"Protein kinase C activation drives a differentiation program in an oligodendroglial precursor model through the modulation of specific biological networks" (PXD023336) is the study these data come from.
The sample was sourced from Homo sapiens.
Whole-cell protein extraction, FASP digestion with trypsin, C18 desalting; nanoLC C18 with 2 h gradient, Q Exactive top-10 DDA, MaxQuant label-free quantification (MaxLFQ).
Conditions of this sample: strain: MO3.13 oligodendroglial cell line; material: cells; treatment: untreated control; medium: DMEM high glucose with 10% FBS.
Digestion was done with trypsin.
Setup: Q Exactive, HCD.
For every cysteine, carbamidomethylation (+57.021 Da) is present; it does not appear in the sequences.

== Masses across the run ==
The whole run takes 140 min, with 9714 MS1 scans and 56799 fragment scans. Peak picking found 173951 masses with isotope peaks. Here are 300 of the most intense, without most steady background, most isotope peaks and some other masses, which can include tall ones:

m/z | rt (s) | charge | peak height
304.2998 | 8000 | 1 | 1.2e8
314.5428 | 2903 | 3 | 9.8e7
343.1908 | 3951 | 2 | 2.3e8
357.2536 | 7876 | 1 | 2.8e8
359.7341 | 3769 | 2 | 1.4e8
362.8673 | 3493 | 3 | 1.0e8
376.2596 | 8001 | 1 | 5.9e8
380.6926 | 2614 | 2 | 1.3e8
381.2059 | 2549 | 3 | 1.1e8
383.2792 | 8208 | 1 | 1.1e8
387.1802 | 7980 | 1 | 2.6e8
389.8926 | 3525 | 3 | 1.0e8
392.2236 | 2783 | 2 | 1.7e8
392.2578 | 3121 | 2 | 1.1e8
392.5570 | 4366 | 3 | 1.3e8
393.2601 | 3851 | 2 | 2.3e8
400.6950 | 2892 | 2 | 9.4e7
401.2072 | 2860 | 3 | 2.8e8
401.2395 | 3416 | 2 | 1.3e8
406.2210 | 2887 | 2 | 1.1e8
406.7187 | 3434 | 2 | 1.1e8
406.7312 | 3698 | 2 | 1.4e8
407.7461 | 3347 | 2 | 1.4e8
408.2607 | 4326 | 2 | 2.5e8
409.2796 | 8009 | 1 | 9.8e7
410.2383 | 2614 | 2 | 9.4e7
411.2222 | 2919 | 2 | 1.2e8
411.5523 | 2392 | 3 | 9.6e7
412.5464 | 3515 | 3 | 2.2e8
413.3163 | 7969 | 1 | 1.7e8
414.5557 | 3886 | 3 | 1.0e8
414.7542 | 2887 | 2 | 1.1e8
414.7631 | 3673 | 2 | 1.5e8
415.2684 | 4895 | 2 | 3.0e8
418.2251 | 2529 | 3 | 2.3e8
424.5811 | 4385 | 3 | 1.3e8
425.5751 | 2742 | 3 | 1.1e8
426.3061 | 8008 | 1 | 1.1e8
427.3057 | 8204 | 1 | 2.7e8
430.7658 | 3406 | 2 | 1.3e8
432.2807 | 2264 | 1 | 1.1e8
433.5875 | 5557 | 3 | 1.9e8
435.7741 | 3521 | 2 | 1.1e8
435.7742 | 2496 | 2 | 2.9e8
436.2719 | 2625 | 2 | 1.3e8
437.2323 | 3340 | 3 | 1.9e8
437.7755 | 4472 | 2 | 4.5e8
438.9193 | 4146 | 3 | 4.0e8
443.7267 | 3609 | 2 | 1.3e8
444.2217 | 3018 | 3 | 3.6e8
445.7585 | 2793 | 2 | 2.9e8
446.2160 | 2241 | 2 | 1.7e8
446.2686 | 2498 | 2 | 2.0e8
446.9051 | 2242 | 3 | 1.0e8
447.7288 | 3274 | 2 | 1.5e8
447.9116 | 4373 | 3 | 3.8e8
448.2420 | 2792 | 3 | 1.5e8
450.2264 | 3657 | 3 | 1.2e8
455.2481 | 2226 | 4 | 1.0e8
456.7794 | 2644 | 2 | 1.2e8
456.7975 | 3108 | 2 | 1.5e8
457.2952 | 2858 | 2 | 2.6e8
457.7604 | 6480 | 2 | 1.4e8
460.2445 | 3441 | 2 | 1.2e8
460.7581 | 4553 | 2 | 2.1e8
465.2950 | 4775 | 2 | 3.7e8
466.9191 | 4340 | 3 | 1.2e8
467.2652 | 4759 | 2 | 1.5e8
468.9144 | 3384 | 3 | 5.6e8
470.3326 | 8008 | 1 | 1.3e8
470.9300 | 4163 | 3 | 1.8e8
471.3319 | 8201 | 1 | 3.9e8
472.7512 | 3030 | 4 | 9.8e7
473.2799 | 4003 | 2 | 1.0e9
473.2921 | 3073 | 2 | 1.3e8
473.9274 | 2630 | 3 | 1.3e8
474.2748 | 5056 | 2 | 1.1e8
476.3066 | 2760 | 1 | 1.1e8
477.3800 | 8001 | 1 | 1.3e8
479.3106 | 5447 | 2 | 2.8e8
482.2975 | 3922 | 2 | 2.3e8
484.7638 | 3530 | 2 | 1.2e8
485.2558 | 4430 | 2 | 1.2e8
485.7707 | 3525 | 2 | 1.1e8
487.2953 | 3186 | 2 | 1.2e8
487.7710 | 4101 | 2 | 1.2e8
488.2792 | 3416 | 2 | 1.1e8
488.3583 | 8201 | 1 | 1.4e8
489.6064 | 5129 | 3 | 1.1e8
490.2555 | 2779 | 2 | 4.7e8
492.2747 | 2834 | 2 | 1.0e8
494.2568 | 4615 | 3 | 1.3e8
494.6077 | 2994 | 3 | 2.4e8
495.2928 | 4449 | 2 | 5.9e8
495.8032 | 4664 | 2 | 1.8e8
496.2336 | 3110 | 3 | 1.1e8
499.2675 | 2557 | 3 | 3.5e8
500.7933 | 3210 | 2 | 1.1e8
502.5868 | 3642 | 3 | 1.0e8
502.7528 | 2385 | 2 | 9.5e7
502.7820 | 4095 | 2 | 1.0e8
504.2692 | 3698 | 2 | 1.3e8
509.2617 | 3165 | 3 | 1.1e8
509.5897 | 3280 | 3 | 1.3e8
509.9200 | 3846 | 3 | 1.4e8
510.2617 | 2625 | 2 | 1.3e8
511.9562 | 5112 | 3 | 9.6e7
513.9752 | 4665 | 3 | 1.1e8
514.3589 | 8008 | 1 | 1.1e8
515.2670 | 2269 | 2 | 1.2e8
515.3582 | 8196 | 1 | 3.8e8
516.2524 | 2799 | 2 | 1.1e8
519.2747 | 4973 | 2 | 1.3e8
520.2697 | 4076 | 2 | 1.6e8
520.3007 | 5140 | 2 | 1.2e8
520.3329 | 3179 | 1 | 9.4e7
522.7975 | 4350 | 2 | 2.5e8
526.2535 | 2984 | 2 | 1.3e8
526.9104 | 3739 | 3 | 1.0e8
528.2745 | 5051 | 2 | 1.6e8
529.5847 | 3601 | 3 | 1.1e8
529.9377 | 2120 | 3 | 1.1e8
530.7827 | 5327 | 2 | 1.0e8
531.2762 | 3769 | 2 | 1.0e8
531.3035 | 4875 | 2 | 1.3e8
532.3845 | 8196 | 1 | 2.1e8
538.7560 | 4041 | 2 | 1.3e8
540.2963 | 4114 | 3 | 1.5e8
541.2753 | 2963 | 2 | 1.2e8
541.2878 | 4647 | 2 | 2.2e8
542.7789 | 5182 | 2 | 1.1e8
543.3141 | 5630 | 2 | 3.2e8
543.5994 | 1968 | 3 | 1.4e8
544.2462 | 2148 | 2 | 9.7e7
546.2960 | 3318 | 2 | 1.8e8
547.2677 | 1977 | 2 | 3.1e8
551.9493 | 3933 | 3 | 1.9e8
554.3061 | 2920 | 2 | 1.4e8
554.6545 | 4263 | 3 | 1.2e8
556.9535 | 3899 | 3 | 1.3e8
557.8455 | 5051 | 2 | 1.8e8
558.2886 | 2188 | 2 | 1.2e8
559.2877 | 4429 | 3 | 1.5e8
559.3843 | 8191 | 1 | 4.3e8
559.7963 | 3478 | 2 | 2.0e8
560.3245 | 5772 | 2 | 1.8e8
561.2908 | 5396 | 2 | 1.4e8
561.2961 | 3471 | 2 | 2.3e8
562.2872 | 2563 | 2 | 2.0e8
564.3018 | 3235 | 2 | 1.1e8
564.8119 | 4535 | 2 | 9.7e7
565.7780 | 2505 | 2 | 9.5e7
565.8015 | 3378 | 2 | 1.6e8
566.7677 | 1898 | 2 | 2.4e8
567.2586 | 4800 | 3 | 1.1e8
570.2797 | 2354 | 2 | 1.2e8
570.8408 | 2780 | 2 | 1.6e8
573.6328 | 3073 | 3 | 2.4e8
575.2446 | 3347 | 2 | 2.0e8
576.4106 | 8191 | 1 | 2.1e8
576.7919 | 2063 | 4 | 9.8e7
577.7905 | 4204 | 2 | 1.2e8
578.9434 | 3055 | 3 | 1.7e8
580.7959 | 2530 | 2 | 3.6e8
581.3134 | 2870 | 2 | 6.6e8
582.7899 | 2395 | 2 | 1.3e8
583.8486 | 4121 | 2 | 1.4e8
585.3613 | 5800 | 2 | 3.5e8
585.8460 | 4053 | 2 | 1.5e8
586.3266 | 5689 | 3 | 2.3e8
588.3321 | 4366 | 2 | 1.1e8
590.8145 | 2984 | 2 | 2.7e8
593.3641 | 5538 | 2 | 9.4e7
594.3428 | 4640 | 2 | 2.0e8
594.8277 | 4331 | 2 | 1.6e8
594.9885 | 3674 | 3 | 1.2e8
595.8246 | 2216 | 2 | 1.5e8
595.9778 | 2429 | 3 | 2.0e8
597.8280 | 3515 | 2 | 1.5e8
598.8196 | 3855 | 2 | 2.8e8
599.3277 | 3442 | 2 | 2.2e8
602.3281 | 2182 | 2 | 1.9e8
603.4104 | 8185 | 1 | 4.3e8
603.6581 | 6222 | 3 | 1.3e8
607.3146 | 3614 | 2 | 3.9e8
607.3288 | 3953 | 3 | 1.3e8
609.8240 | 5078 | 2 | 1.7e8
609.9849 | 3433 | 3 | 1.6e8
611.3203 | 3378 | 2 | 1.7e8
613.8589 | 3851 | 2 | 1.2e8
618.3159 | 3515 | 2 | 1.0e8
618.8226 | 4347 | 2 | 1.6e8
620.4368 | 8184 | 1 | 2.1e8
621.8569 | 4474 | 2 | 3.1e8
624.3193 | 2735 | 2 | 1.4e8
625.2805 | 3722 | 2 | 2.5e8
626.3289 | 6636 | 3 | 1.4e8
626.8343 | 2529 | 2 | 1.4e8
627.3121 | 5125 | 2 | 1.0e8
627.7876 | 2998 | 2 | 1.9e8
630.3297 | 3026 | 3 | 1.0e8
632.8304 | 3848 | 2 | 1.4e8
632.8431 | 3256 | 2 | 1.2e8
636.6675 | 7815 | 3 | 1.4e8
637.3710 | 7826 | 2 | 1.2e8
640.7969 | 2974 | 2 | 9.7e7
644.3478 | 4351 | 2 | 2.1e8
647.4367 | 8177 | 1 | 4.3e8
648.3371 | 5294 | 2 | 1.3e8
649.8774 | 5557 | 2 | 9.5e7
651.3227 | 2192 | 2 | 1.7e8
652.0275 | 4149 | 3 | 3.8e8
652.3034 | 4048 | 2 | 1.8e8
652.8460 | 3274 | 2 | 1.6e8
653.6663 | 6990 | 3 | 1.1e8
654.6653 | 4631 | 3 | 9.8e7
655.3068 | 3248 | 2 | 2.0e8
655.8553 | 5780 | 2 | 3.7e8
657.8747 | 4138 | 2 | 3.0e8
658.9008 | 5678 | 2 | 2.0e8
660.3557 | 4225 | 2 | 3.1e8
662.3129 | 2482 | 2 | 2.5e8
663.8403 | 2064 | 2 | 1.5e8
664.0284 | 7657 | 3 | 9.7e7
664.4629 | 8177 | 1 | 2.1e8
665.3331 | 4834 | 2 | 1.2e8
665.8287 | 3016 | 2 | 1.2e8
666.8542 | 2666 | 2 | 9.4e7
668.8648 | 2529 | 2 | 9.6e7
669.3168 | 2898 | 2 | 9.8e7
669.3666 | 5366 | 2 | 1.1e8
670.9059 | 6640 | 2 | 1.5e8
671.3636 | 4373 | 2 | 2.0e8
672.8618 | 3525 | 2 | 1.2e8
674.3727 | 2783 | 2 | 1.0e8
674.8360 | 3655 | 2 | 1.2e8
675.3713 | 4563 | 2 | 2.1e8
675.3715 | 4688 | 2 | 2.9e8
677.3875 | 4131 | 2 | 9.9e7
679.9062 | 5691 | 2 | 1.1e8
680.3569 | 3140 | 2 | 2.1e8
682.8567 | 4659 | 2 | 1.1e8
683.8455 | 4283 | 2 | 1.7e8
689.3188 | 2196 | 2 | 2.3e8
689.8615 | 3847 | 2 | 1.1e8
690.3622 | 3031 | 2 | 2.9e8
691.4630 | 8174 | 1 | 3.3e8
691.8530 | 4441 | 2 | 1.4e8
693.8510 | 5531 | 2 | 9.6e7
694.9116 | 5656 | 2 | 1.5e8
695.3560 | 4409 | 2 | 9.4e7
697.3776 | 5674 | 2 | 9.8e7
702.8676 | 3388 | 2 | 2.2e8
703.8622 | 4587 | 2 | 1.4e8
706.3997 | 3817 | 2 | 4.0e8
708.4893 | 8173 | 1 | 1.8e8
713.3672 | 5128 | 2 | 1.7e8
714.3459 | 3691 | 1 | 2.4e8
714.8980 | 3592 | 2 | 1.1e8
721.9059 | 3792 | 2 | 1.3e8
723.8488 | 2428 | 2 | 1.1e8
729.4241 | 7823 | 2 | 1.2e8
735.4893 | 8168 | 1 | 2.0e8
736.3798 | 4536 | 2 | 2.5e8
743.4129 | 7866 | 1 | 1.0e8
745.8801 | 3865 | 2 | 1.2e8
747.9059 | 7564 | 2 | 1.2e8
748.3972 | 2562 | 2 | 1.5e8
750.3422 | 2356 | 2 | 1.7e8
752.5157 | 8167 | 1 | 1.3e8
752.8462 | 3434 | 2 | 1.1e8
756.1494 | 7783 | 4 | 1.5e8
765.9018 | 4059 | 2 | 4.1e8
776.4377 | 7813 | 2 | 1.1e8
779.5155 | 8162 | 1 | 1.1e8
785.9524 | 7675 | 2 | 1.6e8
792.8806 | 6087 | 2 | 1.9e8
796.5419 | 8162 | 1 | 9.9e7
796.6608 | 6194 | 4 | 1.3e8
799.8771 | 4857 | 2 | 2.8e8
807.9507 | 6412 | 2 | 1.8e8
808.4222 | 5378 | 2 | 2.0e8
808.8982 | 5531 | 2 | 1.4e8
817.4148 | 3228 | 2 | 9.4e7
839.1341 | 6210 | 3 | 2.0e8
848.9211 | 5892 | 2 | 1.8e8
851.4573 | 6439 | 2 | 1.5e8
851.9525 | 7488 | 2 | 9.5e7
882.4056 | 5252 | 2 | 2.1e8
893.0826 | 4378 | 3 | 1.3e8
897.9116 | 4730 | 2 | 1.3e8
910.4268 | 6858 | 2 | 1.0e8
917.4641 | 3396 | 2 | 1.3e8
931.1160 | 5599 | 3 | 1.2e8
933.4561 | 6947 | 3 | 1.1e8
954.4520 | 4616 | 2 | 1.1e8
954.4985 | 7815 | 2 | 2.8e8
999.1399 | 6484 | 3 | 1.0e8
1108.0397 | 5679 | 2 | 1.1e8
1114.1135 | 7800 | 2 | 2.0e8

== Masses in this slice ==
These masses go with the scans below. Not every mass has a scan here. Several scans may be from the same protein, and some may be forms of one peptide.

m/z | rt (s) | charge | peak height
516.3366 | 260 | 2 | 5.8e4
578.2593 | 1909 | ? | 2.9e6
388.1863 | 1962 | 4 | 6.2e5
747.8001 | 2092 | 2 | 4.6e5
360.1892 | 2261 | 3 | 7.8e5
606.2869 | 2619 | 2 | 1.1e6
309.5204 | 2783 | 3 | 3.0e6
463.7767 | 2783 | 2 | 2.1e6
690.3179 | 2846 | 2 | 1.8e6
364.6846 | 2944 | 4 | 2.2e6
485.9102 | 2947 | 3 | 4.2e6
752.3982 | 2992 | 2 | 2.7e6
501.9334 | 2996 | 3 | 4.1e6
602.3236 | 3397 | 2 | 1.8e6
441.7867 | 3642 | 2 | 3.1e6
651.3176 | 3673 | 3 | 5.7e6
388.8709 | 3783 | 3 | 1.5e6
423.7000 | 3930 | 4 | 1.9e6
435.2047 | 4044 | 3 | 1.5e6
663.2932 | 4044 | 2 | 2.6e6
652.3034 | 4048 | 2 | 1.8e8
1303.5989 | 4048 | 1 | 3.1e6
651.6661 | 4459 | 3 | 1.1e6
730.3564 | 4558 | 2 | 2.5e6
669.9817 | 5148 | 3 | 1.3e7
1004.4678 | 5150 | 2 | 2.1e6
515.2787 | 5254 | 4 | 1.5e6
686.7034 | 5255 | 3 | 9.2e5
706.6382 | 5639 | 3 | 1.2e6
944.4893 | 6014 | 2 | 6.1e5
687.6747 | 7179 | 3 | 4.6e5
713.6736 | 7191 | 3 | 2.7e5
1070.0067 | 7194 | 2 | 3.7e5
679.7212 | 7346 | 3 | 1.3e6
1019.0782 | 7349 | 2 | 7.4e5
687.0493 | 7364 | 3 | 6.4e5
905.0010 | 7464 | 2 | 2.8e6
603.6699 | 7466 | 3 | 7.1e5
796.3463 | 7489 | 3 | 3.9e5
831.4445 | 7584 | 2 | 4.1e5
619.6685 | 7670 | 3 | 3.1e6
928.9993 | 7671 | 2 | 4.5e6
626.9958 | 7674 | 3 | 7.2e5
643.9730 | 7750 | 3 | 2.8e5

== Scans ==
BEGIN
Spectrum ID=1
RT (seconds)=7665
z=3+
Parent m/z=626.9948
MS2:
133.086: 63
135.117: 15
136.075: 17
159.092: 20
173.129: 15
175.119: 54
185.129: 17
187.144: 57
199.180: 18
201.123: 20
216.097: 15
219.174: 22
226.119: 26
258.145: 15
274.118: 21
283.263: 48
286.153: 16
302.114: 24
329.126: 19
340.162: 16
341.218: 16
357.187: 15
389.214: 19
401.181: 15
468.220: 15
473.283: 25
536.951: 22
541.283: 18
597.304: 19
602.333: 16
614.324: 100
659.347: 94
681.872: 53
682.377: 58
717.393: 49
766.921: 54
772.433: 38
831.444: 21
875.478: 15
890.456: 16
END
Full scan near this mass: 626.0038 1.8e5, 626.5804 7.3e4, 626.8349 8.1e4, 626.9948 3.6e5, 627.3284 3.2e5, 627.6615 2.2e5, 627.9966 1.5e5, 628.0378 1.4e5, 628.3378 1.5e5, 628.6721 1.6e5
Best candidate: unidentified

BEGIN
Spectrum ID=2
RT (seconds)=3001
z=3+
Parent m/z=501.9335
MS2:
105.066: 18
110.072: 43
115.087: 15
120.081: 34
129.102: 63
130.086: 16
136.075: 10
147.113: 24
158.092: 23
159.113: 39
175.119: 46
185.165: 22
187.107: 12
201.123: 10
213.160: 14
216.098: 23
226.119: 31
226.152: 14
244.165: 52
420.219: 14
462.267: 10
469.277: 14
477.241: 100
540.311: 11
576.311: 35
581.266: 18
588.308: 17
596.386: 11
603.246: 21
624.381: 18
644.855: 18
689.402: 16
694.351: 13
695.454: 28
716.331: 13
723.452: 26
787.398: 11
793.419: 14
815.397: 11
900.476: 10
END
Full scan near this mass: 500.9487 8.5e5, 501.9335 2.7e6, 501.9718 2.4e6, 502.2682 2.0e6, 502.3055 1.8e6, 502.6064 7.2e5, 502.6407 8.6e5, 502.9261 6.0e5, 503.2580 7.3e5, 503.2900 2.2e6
Best candidate: SQIHDIVLVGGSTR with a sodium ion in place of a proton (+21.982 Da) (unlocalised) 90%
Identified fragments: {"110.07": "immonium H", "158.09": "y(1)-NH3", "175.12": "y(1)", "185.17": "int. IV-CO", "213.16": "int. IV", "216.10": "b(2)", "420.22": "y(4)", "477.24": "y(5)", "576.31": "y(6)", "588.31": "y(11)++", "603.25": "b(5)", "644.86": "y(12)++", "689.40": "y(7)", "716.33": "b(6)", "815.40": "b(7)"}

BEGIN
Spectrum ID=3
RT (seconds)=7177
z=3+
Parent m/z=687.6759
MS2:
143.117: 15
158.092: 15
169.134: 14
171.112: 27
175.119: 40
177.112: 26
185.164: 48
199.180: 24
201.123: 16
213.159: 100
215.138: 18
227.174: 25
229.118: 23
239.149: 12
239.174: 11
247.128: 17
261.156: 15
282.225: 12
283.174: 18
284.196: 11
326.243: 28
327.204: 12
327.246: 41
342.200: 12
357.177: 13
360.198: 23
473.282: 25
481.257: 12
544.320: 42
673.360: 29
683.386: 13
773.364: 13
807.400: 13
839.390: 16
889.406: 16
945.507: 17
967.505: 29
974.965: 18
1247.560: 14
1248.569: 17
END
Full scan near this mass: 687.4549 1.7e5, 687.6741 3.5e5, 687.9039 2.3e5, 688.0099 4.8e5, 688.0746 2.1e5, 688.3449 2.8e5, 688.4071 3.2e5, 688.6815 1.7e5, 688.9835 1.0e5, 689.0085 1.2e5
Best candidate: LGLTMQYPEGYLEALANR with a sodium ion in place of a proton (+21.982 Da); the site is not settled 90%
Identified fragments: {"143.12": "a(2)", "158.09": "y(1)-NH3", "171.11": "b(2)", "175.12": "y(1)", "284.20": "b(3)", "360.20": "y(3)", "473.28": "y(4)", "544.32": "y(5)", "673.36": "y(6)", "773.36": "y(13)++", "807.40": "b(7)", "889.41": "y(15)++"}

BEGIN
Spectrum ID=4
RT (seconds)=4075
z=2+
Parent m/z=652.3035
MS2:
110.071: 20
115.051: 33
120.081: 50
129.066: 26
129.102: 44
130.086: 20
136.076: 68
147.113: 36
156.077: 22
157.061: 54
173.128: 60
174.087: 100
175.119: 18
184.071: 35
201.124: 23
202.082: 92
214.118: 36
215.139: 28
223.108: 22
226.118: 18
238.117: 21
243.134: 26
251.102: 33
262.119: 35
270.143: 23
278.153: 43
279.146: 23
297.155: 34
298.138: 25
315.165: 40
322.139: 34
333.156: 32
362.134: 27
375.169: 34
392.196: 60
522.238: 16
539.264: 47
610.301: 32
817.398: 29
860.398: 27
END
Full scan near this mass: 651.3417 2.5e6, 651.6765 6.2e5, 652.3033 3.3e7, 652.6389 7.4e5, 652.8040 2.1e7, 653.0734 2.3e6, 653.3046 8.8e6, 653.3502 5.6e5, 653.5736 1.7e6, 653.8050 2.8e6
Best candidate: NSLESYAFNMK 99%
Identified fragments: {"120.08": "immonium F", "129.10": "y(1)-H2O", "130.09": "y(1)-NH3", "136.08": "immonium Y", "147.11": "y(1)", "173.13": "int. SL-CO", "174.09": "a(2)", "184.07": "b(2)-H2O", "201.12": "int. SL", "202.08": "b(2)", "215.14": "int. LE-CO", "223.11": "int. SY-CO", "243.13": "int. LE", "251.10": "int. SY", "262.12": "int. FN", "278.15": "y(2)", "297.16": "b(3)-H2O", "298.14": "b(3)-NH3", "315.17": "b(3)", "322.14": "int. SYA", "333.16": "int. AFN", "375.17": "y(3)-NH3", "392.20": "y(3)", "522.24": "y(4)-NH3", "539.26": "y(4)", "610.30": "y(5)", "860.40": "y(7)"}

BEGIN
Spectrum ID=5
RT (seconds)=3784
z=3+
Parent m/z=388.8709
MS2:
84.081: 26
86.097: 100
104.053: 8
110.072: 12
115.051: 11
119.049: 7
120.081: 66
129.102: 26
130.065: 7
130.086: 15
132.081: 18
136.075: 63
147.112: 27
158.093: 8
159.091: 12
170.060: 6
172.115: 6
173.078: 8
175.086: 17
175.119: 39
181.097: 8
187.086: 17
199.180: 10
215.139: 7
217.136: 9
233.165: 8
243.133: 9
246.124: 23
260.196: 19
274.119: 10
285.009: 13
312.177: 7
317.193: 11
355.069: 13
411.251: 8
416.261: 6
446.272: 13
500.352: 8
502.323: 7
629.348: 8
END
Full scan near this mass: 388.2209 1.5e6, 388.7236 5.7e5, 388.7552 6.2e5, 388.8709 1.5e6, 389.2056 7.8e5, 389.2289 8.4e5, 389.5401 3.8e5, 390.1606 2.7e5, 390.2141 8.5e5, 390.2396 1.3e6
Best candidate: YQMLAFVHR 65%; or another sequence or form 35%
Identified fragments: {"86.10": "immonium L/I", "104.05": "immonium M", "110.07": "immonium H", "120.08": "immonium F", "136.08": "immonium Y", "158.09": "y(1)-NH3", "175.12": "y(1)", "274.12": "b(2)-H2O", "312.18": "y(2)", "411.25": "y(3)", "629.35": "y(5)"}

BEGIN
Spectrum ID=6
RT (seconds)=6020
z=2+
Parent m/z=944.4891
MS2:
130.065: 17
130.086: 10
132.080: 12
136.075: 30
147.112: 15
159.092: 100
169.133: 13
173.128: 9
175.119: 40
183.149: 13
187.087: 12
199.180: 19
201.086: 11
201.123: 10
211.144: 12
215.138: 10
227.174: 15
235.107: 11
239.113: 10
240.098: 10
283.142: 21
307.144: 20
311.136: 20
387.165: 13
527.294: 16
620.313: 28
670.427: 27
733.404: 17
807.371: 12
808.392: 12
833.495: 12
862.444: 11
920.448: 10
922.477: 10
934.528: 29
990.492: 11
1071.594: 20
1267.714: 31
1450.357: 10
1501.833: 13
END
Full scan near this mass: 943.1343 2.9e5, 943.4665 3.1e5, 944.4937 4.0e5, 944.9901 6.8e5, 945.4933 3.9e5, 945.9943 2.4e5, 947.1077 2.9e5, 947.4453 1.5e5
Best candidate: EAWFSPVHTYPLLATR 99%
Identified fragments: {"136.08": "immonium Y", "159.09": "immonium W", "175.12": "y(1)", "183.15": "int. PL-CO", "199.18": "int. LL-CO", "201.09": "b(2)", "211.14": "int. PL", "227.17": "int. LL", "235.11": "int. FS", "239.11": "int. HT", "387.17": "b(3)", "527.29": "y(9)-H2O++", "670.43": "y(6)", "833.50": "y(7)", "934.53": "y(8)", "1071.59": "y(9)", "1267.71": "y(11)", "1501.83": "y(13)"}

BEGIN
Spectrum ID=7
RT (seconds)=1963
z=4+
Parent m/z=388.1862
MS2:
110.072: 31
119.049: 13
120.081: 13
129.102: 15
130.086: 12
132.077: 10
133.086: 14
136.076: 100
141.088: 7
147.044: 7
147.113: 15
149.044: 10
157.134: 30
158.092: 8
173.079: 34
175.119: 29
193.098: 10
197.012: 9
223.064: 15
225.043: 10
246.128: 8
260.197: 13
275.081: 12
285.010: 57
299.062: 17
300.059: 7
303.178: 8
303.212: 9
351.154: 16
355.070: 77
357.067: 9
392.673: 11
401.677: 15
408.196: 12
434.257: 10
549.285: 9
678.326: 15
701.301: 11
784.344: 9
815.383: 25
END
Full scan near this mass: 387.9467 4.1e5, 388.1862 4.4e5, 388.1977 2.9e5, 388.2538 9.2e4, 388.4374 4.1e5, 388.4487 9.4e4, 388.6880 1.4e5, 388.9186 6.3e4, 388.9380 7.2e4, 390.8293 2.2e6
Best candidate: ALYNCIHEDMKR 99%
Identified fragments: {"110.07": "immonium H", "136.08": "immonium Y", "157.13": "a(2)", "158.09": "y(1)-NH3", "175.12": "y(1)", "303.21": "y(2)", "408.20": "y(6)++", "434.26": "y(3)", "549.29": "y(4)", "678.33": "y(5)", "815.38": "y(6)"}

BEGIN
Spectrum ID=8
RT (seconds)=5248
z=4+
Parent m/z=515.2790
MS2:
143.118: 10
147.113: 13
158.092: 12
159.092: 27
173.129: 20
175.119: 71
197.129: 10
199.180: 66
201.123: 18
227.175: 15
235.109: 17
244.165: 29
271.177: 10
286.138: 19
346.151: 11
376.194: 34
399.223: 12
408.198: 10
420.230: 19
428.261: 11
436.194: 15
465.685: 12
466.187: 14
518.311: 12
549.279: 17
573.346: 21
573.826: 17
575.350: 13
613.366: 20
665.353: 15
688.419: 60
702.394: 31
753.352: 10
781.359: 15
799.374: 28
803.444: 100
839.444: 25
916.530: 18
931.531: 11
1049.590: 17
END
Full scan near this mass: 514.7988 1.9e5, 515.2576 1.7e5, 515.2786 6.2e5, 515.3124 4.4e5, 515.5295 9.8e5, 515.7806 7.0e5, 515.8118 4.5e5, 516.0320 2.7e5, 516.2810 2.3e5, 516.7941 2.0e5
Best candidate: ISGGPHISYPPLHEWVLR 90%
Identified fragments: {"158.09": "y(1)-NH3", "159.09": "immonium W", "173.13": "a(2)", "175.12": "y(1)", "201.12": "b(2)", "271.18": "y(2)-NH3", "420.23": "y(6)++", "549.28": "b(6)", "573.35": "y(4)", "573.83": "y(9)++", "702.39": "y(5)", "1049.59": "y(8)"}
Looks chimeric with: IIDGLLVMR [z=2] - b(2) 227.18, b(4) 399.22, y(4) 518.31, y(6) 688.42, y(7) 803.44, y(8) 916.53

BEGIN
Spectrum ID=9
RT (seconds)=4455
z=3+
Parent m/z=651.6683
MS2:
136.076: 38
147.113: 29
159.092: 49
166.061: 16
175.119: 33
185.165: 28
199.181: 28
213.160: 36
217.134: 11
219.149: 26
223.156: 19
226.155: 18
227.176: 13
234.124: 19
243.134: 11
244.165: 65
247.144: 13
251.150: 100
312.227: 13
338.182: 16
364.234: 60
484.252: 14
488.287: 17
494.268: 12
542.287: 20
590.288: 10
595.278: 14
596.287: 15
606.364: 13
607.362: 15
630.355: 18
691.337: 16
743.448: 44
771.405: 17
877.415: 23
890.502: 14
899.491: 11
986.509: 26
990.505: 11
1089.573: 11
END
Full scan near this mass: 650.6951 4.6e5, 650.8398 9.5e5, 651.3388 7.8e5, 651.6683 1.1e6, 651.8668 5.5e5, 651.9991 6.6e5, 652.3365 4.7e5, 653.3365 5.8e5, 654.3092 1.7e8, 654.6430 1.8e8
Best candidate: LLTQHFVQENYLEYR 60%; or another sequence or form 40%
Identified fragments: {"136.08": "immonium Y", "175.12": "y(1)", "199.18": "a(2)", "227.18": "b(2)", "338.18": "y(2)"}
Looks chimeric with: VIVLWTANTER [z=2] - b(2) 213.16, b(3) 312.23, y(5) 590.29, y(6) 691.34, y(7) 877.42, y(8) 990.51, y(9) 1089.57

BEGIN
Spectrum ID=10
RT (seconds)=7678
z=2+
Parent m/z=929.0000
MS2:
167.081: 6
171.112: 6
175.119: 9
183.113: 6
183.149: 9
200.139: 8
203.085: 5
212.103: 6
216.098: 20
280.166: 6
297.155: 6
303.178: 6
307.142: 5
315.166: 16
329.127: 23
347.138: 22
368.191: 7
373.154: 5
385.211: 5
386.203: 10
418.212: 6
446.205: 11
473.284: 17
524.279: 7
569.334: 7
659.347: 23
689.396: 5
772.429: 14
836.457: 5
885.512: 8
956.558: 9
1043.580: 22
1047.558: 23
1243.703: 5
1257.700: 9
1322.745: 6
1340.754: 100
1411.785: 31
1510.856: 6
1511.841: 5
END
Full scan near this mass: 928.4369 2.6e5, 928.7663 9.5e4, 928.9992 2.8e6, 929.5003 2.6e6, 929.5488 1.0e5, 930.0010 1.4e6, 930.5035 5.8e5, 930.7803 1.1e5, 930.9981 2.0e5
Best candidate: MSQVAPSLSALIGEAVGAR 99%
Identified fragments: {"171.11": "int. VA", "175.12": "y(1)", "216.10": "int. SQ", "297.16": "int. SQV-H2O", "303.18": "y(3)", "315.17": "int. SQV", "329.13": "b(3)-H2O", "347.14": "b(3)", "386.20": "int. SQVA", "418.21": "a(4)", "446.21": "b(4)", "473.28": "y(5)", "659.35": "y(7)", "772.43": "y(8)", "885.51": "y(9)", "956.56": "y(10)", "1043.58": "y(11)", "1243.70": "y(13)", "1322.75": "y(14)-H2O", "1340.75": "y(14)", "1411.79": "y(15)", "1510.86": "y(16)"}

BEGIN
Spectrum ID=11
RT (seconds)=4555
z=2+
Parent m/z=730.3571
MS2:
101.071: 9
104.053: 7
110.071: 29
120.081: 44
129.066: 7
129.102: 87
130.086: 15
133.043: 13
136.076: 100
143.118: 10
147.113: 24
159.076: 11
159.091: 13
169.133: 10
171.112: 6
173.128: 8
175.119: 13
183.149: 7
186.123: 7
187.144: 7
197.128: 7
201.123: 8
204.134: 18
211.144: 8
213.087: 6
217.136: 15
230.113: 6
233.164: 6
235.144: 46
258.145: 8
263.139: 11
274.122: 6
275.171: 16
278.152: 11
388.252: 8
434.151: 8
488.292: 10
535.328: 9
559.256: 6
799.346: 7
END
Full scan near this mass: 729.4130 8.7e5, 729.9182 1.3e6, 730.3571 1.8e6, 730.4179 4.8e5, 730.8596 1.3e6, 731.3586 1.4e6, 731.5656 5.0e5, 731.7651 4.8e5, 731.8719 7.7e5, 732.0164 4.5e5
Best candidate: YVTGACCLFLAGK 99%
Identified fragments: {"101.07": "int. GA-CO", "120.08": "immonium F", "129.07": "int. GA", "129.10": "y(1)-H2O", "130.09": "y(1)-NH3", "133.04": "immonium C(cam)", "136.08": "immonium Y", "147.11": "y(1)", "159.08": "int. TG", "173.13": "int. VT-CO", "186.12": "y(2)-H2O", "201.12": "int. VT", "204.13": "y(2)", "230.11": "int. TGA", "235.14": "a(2)", "258.15": "y(3)-NH3", "263.14": "b(2)", "274.12": "int. CL", "275.17": "y(3)", "388.25": "y(4)", "434.15": "int. CCL", "535.33": "y(5)"}

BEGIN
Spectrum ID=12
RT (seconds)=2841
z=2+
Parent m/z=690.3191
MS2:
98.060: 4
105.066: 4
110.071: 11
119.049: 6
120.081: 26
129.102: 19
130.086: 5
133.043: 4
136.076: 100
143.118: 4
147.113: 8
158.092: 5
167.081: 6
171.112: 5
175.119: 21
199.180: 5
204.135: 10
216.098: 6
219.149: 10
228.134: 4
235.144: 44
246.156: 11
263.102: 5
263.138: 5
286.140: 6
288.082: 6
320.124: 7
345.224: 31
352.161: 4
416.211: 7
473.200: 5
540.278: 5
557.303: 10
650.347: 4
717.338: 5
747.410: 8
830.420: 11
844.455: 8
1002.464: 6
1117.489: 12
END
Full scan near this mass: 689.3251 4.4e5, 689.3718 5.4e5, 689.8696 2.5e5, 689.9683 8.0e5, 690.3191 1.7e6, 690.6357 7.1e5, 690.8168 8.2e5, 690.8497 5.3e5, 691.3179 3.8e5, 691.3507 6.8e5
Best candidate: YVDGDLCPDGIR 99%
Identified fragments: {"133.04": "immonium C(cam)", "136.08": "immonium Y", "143.12": "int. GI-CO", "158.09": "y(1)-NH3", "171.11": "int. GI", "175.12": "y(1)", "235.14": "a(2)", "263.14": "b(2)", "286.14": "int. GDL", "288.08": "int. DGD", "345.22": "y(3)", "540.28": "y(5)-NH3", "557.30": "y(5)", "717.34": "y(6)", "830.42": "y(7)", "1002.46": "y(9)", "1117.49": "y(10)"}

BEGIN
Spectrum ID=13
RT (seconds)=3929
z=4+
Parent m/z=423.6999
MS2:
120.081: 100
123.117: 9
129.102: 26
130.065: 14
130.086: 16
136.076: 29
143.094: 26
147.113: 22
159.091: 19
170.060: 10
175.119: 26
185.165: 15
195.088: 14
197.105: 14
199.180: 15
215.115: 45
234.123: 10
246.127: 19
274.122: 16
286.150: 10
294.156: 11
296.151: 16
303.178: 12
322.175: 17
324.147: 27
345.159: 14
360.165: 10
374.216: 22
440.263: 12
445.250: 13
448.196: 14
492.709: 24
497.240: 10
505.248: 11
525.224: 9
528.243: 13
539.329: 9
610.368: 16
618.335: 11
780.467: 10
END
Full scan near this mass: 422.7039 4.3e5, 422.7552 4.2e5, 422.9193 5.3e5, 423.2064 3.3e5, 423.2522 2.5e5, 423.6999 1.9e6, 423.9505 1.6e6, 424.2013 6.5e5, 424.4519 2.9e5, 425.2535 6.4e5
Best candidate: unidentified

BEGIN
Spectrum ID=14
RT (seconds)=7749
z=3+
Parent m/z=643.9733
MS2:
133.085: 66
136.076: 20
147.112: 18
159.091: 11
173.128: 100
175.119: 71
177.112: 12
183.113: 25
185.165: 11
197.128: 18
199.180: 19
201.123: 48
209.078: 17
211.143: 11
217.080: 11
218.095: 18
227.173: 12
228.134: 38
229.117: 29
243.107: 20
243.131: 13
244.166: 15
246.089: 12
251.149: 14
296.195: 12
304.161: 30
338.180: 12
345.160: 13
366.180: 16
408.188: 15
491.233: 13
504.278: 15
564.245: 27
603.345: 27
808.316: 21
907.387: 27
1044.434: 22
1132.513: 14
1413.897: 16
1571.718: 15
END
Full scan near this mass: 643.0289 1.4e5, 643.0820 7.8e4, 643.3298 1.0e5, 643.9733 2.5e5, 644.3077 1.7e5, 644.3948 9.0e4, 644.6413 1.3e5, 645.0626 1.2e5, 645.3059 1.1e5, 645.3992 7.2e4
Best candidate: SLINMVLDHVEDMEER 90%
Identified fragments: {"173.13": "a(2)", "175.12": "y(1)", "183.11": "b(2)-H2O", "199.18": "int. LI-CO", "201.12": "b(2)", "218.10": "int. NM-CO", "227.17": "int. LI", "228.13": "int. IN", "229.12": "int. LD", "246.09": "int. NM", "296.20": "b(3)-H2O", "304.16": "y(2)", "345.16": "int. NMV", "366.18": "int. LDH", "564.25": "y(4)", "808.32": "y(6)", "907.39": "y(7)", "1044.43": "y(8)"}

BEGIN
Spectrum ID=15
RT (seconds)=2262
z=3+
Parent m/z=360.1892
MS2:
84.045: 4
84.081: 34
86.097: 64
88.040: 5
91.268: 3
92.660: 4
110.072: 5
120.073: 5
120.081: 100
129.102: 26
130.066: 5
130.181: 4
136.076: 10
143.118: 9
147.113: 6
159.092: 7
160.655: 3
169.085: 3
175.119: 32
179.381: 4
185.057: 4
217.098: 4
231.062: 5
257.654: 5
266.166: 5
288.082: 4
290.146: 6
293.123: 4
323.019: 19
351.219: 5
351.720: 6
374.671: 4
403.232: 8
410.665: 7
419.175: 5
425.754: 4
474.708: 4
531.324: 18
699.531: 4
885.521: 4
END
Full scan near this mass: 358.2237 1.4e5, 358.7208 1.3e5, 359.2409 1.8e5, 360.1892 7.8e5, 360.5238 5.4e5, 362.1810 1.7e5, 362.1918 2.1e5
Best candidate: FDDGIKLDR 99%
Identified fragments: {"84.08": "immonium K-NH3", "86.10": "immonium L/I", "88.04": "immonium D", "120.08": "immonium F", "175.12": "y(1)", "231.06": "int. DD", "257.65": "y(4)-NH3++", "266.17": "y(4)++", "288.08": "int. DDG", "290.15": "y(2)", "351.22": "y(6)++", "403.23": "y(3)", "531.32": "y(4)"}

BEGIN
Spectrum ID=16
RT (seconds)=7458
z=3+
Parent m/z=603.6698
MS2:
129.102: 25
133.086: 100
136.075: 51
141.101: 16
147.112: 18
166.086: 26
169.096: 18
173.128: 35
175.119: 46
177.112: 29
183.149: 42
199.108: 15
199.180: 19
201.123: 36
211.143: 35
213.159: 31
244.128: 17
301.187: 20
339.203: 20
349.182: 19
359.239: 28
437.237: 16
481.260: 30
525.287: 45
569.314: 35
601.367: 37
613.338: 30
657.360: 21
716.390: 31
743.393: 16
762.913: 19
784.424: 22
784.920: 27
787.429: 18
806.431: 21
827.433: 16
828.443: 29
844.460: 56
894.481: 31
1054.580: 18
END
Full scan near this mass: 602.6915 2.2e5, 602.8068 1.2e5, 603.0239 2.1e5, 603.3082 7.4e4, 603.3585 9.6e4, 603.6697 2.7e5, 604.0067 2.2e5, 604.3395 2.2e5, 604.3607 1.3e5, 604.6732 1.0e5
Best candidate: LSGVMVPAPIQDLEALR 90%
Identified fragments: {"173.13": "a(2)", "175.12": "y(1)", "201.12": "b(2)", "244.13": "int. SGV", "301.19": "y(5)++", "339.20": "b(4)-H2O", "359.24": "y(3)", "569.31": "b(6)-H2O", "601.37": "y(5)", "716.39": "y(6)", "827.43": "y(7)-NH3", "844.46": "y(7)", "1054.58": "y(9)"}

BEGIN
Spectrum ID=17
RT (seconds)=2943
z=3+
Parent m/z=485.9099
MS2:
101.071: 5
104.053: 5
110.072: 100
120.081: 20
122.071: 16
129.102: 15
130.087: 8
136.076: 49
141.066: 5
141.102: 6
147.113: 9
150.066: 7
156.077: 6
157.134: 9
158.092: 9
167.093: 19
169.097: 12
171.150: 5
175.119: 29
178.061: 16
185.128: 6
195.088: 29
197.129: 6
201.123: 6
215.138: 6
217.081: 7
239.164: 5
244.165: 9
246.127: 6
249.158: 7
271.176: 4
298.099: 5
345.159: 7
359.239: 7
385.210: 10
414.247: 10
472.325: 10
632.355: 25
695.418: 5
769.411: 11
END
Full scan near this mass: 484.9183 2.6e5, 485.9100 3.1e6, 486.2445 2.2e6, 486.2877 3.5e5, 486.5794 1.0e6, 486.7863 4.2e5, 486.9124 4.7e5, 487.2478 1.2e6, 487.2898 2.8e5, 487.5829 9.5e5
Best candidate: GHTDYIHCLALR 99%
Identified fragments: {"110.07": "immonium H", "136.08": "immonium Y", "157.13": "int. LA-CO", "158.09": "y(1)-NH3", "167.09": "a(2)", "175.12": "y(1)", "185.13": "int. LA", "195.09": "b(2)", "217.08": "int. TD", "271.18": "y(2)-NH3", "298.10": "int. HC", "345.16": "int. CLA", "359.24": "y(3)", "385.21": "y(6)++", "472.33": "y(4)", "632.36": "y(5)", "769.41": "y(6)"}

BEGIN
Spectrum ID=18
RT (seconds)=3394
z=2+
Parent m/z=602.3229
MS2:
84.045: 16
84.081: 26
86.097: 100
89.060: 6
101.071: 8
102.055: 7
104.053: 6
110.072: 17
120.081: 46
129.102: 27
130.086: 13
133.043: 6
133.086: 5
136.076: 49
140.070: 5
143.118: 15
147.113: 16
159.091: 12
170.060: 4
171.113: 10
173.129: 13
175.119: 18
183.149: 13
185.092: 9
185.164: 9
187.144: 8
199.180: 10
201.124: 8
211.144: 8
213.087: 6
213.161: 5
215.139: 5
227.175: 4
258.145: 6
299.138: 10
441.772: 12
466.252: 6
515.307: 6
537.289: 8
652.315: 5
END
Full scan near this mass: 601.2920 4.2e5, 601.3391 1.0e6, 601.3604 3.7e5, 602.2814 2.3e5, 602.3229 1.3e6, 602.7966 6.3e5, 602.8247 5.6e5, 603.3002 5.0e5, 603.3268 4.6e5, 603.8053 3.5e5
Best candidate: unknown

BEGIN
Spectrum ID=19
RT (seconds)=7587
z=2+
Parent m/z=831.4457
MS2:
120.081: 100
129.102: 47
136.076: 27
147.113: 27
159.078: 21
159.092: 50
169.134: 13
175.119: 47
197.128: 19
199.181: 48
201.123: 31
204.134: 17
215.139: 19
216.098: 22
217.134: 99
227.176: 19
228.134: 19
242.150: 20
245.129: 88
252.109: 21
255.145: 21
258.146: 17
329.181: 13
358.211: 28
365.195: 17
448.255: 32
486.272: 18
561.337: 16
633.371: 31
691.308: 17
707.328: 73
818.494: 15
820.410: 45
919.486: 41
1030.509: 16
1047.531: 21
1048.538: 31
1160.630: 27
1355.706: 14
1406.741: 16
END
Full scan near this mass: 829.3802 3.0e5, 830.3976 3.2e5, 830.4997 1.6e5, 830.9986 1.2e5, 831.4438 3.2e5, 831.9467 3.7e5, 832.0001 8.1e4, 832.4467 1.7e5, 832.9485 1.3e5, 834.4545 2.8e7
Best candidate: TGVPFLQVIPCFQR 99%
Identified fragments: {"120.08": "immonium F", "159.08": "b(2)", "175.12": "y(1)", "258.15": "b(3)", "358.21": "int. PFL", "486.27": "int. PFLQ", "707.33": "y(5)", "820.41": "y(6)", "919.49": "y(7)", "1030.51": "y(8)-NH3", "1047.53": "y(8)", "1160.63": "y(9)"}

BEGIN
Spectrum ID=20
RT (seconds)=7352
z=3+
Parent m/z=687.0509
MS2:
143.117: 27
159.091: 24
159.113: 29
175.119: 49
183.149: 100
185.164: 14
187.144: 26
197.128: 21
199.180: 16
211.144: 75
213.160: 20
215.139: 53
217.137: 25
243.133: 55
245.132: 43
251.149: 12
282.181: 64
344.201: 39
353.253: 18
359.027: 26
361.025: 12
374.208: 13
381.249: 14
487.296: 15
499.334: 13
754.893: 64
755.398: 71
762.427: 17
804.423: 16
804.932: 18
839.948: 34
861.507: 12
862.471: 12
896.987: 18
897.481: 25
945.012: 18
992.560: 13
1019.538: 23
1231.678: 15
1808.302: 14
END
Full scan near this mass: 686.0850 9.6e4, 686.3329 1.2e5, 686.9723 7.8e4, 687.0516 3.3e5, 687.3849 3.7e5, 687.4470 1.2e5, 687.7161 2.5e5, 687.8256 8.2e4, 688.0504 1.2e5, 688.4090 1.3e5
Best candidate: AVPLAVPLGQTEVFQALQR with a sodium ion in place of a proton (+21.982 Da); the site is not settled 40%; or another sequence or form 60%
Identified fragments: {"143.12": "a(2)", "175.12": "y(1)", "282.18": "int. PLA", "353.25": "a(4)", "381.25": "b(4)", "487.30": "y(4)", "754.89": "y(13)++", "755.40": "y(13)++ isotope", "762.43": "y(6)", "804.42": "y(14)++", "804.93": "y(14)++ isotope", "839.95": "y(15)++", "861.51": "y(7)", "945.01": "y(17)++"}

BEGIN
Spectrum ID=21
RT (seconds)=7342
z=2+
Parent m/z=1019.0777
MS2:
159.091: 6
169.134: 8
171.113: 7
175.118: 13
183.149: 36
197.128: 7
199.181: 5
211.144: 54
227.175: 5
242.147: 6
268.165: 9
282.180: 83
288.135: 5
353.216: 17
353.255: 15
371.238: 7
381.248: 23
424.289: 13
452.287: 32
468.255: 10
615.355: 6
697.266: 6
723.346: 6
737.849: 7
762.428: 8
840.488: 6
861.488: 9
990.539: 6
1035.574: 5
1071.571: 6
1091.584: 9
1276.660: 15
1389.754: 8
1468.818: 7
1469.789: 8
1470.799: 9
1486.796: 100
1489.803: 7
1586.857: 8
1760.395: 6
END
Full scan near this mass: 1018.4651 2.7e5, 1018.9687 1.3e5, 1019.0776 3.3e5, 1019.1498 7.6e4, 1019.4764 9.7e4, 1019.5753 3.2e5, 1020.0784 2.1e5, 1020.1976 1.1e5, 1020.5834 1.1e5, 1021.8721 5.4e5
Best candidate: AVPLAVPLGQTEVFQALQR 99%
Identified fragments: {"169.13": "int. VP-CO", "171.11": "b(2)", "175.12": "y(1)", "183.15": "int. PL-CO", "197.13": "int. VP", "211.14": "int. PL", "242.15": "int. LQ", "268.17": "b(3)", "282.18": "int. PLA", "353.26": "a(4)", "381.25": "b(4)", "424.29": "a(5)", "452.29": "b(5)", "615.36": "y(5)", "762.43": "y(6)", "861.49": "y(7)", "990.54": "y(8)", "1091.58": "y(9)", "1276.66": "y(11)", "1389.75": "y(12)", "1469.79": "y(13)-NH3", "1470.80": "y(13)-NH3 isotope", "1486.80": "y(13)"}

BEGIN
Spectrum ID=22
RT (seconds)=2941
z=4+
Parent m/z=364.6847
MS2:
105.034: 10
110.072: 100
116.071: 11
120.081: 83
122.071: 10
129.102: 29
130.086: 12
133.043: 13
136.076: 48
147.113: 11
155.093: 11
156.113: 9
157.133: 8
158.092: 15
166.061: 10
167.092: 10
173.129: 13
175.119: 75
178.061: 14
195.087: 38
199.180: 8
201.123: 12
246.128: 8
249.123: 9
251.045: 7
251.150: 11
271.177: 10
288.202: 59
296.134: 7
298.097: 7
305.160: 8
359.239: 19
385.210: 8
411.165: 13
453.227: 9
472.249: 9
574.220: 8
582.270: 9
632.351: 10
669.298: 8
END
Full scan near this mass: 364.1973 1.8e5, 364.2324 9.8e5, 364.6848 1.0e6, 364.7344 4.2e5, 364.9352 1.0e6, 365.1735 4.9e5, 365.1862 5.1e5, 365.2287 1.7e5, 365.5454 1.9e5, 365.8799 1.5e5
Same neutral mass as scan 17, in a different charge state and at about the same time. Recurring here: scan 17's b(2), y(1), y(3), y(5) and y(6)++.
Best candidate: GHTDYIHCLALR 99%
Identified fragments: {"110.07": "immonium H", "133.04": "immonium C(cam)", "136.08": "immonium Y", "158.09": "y(1)-NH3", "167.09": "a(2)", "175.12": "y(1)", "195.09": "b(2)", "251.15": "int. IH", "271.18": "y(2)-NH3", "288.20": "y(2)", "296.13": "b(3)", "298.10": "int. HC", "359.24": "y(3)", "385.21": "y(6)++", "411.17": "b(4)", "574.22": "b(5)", "632.35": "y(5)", "669.30": "b(6)-H2O"}

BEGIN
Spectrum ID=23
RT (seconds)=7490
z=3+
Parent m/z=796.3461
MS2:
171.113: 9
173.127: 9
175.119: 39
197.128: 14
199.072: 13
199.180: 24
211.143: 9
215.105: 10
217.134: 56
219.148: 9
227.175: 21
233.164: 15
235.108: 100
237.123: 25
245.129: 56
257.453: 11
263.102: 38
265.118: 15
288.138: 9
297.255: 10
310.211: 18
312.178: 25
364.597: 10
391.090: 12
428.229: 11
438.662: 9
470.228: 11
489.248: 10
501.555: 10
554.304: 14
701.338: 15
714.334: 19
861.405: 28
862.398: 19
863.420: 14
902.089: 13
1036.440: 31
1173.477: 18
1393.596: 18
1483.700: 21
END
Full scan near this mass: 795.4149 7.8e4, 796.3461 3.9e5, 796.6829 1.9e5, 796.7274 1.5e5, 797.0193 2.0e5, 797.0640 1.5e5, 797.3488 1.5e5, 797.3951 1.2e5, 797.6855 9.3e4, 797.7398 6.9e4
Best candidate: DFLPFVCDDCSGIFCLEHR 90%
Identified fragments: {"175.12": "y(1)", "235.11": "a(2)", "263.10": "b(2)", "312.18": "y(2)", "391.09": "int. CDD", "554.30": "y(4)", "714.33": "y(5)", "861.41": "y(6)", "1393.60": "y(11)"}

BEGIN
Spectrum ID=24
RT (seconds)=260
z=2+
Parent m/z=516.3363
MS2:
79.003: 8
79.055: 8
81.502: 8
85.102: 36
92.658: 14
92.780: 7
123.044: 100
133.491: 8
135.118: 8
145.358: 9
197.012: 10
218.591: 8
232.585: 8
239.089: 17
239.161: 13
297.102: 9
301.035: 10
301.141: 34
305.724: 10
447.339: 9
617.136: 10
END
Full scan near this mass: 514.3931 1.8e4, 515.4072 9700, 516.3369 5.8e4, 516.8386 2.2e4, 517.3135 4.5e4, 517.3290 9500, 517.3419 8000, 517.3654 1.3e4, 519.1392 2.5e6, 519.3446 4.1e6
Best candidate: unidentified

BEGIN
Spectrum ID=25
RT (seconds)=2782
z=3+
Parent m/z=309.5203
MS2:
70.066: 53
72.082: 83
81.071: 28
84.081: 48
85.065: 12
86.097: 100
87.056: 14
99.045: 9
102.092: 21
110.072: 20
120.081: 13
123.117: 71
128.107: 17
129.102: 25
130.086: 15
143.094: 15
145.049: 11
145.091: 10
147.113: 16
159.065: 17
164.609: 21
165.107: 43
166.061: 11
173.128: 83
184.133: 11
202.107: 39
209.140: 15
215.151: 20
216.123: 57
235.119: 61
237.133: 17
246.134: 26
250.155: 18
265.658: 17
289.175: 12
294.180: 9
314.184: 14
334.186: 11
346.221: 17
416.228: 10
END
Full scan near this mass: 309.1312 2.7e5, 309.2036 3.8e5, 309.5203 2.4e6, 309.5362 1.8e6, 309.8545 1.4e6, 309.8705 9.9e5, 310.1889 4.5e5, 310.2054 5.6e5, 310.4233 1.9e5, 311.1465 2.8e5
Best candidate: SIVPHVFK 99%
Identified fragments: {"70.07": "immonium P", "72.08": "immonium V", "84.08": "immonium K-NH3", "86.10": "immonium L/I", "110.07": "immonium H", "120.08": "immonium F", "129.10": "y(1)-H2O", "130.09": "y(1)-NH3", "147.11": "y(1)", "173.13": "a(2)", "265.66": "y(4)++", "294.18": "y(2)", "314.18": "y(5)++", "334.19": "int. VPH"}

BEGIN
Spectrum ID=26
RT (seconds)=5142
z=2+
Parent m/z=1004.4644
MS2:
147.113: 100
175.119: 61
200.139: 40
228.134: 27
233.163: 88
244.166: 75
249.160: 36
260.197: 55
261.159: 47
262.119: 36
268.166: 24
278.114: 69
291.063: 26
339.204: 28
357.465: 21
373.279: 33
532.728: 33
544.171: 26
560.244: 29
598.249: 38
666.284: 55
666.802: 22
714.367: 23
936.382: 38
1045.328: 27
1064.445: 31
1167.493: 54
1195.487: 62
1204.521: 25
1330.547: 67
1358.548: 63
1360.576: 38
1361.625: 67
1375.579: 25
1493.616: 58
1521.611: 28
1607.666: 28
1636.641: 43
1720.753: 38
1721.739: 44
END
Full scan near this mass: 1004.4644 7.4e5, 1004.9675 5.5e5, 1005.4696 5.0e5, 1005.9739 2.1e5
Best candidate: LFECDRDQMYYNLLK 99%
Identified fragments: {"147.11": "y(1)", "233.16": "a(2)", "260.20": "y(2)", "261.16": "b(2)", "373.28": "y(3)", "532.73": "b(8)++", "598.25": "b(9)++", "936.38": "b(7)", "1064.45": "b(8)", "1167.49": "a(9)", "1195.49": "b(9)", "1330.55": "a(10)", "1358.55": "b(10)", "1493.62": "a(11)", "1521.61": "b(11)"}

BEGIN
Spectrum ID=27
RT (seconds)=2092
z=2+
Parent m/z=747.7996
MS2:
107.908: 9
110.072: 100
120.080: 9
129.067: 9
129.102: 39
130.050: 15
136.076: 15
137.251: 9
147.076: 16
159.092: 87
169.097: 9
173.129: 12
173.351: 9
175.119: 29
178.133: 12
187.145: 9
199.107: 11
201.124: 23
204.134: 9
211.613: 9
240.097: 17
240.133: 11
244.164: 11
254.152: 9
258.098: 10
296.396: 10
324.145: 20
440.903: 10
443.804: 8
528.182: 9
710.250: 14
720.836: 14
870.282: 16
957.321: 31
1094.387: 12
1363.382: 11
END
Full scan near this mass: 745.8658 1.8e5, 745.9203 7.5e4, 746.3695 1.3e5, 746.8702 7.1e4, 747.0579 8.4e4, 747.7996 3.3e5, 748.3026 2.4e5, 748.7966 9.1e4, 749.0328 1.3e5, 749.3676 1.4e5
Best candidate: LTWHSCPEDEAQ and a sodium ion in place of a proton (+21.982 Da), position not fixed by the fragments 40%; or another sequence or form 60%
Identified fragments: {"110.07": "immonium H", "129.07": "y(1)-H2O", "130.05": "y(1)-NH3", "147.08": "y(1)", "159.09": "immonium W", "187.15": "a(2)", "324.15": "int. WH", "710.25": "y(6)", "870.28": "y(7)", "957.32": "y(8)", "1094.39": "y(9)"}

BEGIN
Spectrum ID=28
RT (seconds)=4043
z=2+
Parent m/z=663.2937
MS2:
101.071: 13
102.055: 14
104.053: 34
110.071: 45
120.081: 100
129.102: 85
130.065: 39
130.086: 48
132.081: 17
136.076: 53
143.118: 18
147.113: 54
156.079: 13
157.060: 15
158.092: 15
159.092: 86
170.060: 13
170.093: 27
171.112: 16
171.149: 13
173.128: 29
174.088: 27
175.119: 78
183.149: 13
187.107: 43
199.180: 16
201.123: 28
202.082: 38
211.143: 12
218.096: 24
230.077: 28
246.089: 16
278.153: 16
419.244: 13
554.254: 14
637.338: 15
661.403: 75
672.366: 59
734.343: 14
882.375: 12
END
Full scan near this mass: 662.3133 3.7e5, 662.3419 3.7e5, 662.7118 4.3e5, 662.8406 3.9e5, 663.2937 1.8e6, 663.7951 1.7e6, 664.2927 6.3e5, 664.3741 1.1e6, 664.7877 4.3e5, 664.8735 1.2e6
Best candidate: NSLESYAFNMK and a sodium ion in place of a proton (+21.982 Da), position not fixed by the fragments 25%; or another sequence or form 75%
Identified fragments: {"104.05": "immonium M", "120.08": "immonium F", "129.10": "y(1)-H2O", "130.09": "y(1)-NH3", "136.08": "immonium Y", "147.11": "y(1)", "174.09": "a(2)", "202.08": "b(2)", "278.15": "y(2)", "554.25": "y(9)-NH3++"}

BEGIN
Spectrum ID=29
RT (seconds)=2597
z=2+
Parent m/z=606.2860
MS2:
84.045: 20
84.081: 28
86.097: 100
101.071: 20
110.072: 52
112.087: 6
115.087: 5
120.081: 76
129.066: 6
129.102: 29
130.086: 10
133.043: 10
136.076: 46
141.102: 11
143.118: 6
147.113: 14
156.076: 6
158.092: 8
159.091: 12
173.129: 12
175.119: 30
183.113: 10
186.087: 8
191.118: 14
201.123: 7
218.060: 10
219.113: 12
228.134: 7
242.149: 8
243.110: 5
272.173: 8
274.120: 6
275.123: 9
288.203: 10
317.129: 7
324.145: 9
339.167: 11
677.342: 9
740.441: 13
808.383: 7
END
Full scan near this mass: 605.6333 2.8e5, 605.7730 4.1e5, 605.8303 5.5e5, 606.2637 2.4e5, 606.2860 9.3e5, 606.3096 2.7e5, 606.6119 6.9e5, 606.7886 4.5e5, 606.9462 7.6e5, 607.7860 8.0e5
Best candidate: FAGQMAALCSR 90%
Identified fragments: {"84.05": "immonium Q-NH3", "86.10": "immonium L/I", "101.07": "immonium Q", "112.09": "immonium R-NH3", "120.08": "immonium F", "133.04": "immonium C(cam)", "158.09": "y(1)-NH3", "175.12": "y(1)", "191.12": "a(2)", "219.11": "b(2)", "274.12": "int. MAA", "317.13": "int. GQM", "677.34": "y(6)", "808.38": "y(7)"}

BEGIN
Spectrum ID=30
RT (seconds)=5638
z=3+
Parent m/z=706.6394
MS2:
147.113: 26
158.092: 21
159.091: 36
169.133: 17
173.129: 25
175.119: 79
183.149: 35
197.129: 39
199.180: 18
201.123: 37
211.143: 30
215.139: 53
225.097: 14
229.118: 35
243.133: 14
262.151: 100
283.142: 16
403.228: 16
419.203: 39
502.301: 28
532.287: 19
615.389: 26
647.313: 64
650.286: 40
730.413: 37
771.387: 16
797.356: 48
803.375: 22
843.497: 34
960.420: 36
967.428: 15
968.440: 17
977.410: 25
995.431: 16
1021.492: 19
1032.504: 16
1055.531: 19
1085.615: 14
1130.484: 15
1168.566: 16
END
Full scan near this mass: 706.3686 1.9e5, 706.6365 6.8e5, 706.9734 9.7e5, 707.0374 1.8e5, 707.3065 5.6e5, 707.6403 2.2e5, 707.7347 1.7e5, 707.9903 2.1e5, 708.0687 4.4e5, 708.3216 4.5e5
Best candidate: RFDIDSCTYYFSWDSR 99%
Identified fragments: {"158.09": "y(1)-NH3", "159.09": "immonium W", "175.12": "y(1)", "201.12": "int. DI-CO", "229.12": "int. DI", "262.15": "y(2)", "419.20": "b(3)", "532.29": "b(4)", "647.31": "b(5)", "650.29": "y(5)", "797.36": "y(6)", "960.42": "y(7)", "967.43": "a(8)", "977.41": "b(8)-H2O", "995.43": "b(8)"}

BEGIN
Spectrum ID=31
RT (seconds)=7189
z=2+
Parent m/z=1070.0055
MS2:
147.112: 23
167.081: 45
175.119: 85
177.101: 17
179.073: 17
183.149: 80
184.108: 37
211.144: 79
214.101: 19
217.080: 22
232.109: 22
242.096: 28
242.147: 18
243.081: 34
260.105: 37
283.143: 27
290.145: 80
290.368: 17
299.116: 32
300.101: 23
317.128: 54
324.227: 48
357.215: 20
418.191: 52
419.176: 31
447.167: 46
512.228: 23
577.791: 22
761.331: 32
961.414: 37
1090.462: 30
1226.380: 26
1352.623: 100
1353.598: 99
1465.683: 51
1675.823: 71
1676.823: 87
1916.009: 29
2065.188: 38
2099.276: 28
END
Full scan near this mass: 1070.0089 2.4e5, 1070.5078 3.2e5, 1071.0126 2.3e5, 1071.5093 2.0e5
Best candidate: QMGFPLIYVEAEQVEDDR 99%
Identified fragments: {"175.12": "y(1)", "183.15": "int. PL-CO", "211.14": "int. PL", "232.11": "a(2)", "242.10": "b(2)-H2O", "243.08": "b(2)-NH3", "260.11": "b(2)", "290.15": "y(2)", "299.12": "b(3)-H2O", "300.10": "b(3)-NH3", "317.13": "b(3)", "324.23": "int. PLI", "447.17": "b(4)-NH3", "761.33": "y(6)", "961.41": "y(8)", "1090.46": "y(9)", "1352.62": "y(11)", "1465.68": "y(12)", "1675.82": "y(14)", "1676.82": "y(14) isotope"}

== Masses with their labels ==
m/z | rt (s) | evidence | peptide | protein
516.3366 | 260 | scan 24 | unknown | -
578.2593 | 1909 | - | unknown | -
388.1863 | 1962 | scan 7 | ALYNCIHEDMKR | SACS
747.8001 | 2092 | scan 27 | LTWHSCPEDEAQ plus a sodium ion in place of a proton (+21.982 Da), site not determined (only a guess) | CBX3, if the peptide is right
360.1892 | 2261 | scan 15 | FDDGIKLDR | TGS1
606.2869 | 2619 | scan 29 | FAGQMAALCSR | SMPD4
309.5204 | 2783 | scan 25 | SIVPHVFK | USP11
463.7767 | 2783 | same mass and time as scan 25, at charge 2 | SIVPHVFK | USP11
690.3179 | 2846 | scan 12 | YVDGDLCPDGIR | IGF2R
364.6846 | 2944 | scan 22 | GHTDYIHCLALR | THOC6
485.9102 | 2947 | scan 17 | GHTDYIHCLALR | THOC6
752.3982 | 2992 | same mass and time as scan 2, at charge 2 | SQIHDIVLVGGSTR with a sodium ion in place of a proton (+21.982 Da) (unlocalised) | HSPA8
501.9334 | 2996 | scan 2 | SQIHDIVLVGGSTR with a sodium ion in place of a proton (+21.982 Da); the site is not settled | HSPA8
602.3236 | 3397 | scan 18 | unknown | -
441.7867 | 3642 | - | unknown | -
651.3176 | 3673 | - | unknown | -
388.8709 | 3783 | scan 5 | YQMLAFVHR (uncertain) | GIT2, if the peptide is right
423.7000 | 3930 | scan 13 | unknown | -
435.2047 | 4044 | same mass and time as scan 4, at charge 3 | NSLESYAFNMK | HSPA8
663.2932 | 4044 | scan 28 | NSLESYAFNMK with a sodium ion in place of a proton (+21.982 Da) (unlocalised) (only a guess) | HSPA8, if the peptide is right
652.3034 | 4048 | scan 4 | NSLESYAFNMK | HSPA8
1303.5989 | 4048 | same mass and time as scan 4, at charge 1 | NSLESYAFNMK | HSPA8
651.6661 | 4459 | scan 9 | LLTQHFVQENYLEYR (uncertain) | MAGEA3, if the peptide is right
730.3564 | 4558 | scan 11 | YVTGACCLFLAGK | CCNK
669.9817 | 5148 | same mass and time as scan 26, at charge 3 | LFECDRDQMYYNLLK | LRPPRC
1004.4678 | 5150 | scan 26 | LFECDRDQMYYNLLK | LRPPRC
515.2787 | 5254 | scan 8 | ISGGPHISYPPLHEWVLR | MAGEA3
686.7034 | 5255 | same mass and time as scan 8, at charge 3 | ISGGPHISYPPLHEWVLR | MAGEA3
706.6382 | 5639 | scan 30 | RFDIDSCTYYFSWDSR | IGF2R
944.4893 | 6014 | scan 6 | EAWFSPVHTYPLLATR | SNTB1
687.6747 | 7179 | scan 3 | LGLTMQYPEGYLEALANR + a sodium ion in place of a proton (+21.982 Da) (site open) | UHRF1
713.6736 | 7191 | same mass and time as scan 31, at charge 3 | QMGFPLIYVEAEQVEDDR | NPEPPS
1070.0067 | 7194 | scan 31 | QMGFPLIYVEAEQVEDDR | NPEPPS
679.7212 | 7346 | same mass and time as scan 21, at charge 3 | AVPLAVPLGQTEVFQALQR | THOC6
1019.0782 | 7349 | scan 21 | AVPLAVPLGQTEVFQALQR | THOC6
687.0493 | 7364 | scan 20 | AVPLAVPLGQTEVFQALQR plus a sodium ion in place of a proton (+21.982 Da), site not determined (only a guess) | THOC6, if the peptide is right
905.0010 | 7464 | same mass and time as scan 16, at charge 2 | LSGVMVPAPIQDLEALR | ATXN10
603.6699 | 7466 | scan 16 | LSGVMVPAPIQDLEALR | ATXN10
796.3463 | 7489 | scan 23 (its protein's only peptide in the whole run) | DFLPFVCDDCSGIFCLEHR | ZFAND1 (rests on one peptide)
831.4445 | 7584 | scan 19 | TGVPFLQVIPCFQR | WDR11
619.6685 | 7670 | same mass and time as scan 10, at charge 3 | MSQVAPSLSALIGEAVGAR | NOP56
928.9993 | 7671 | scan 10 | MSQVAPSLSALIGEAVGAR | NOP56
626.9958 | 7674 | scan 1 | unknown | -
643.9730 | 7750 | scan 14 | SLINMVLDHVEDMEER | ERCC6L

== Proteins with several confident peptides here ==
- Scans 2 and 4: 2 peptides of Heat shock cognate 71 kDa protein (HSPA8, P11142). These scans cover residues 329-342 and 540-550 of its 646 residues. Scan 28 may belong here too.
- Scans 12 and 30: 2 peptides of Cation-independent mannose-6-phosphate receptor (IGF2R, P11717). These scans cover residues 1455-1466 and 2107-2122 of its 2491 residues.
- Scans 17, 21 and 22: 2 peptides of THO complex subunit 6 (THOC6, Q86W42). These scans cover residues 4-22 and 166-177 of its 341 residues. Scan 20 may belong here too.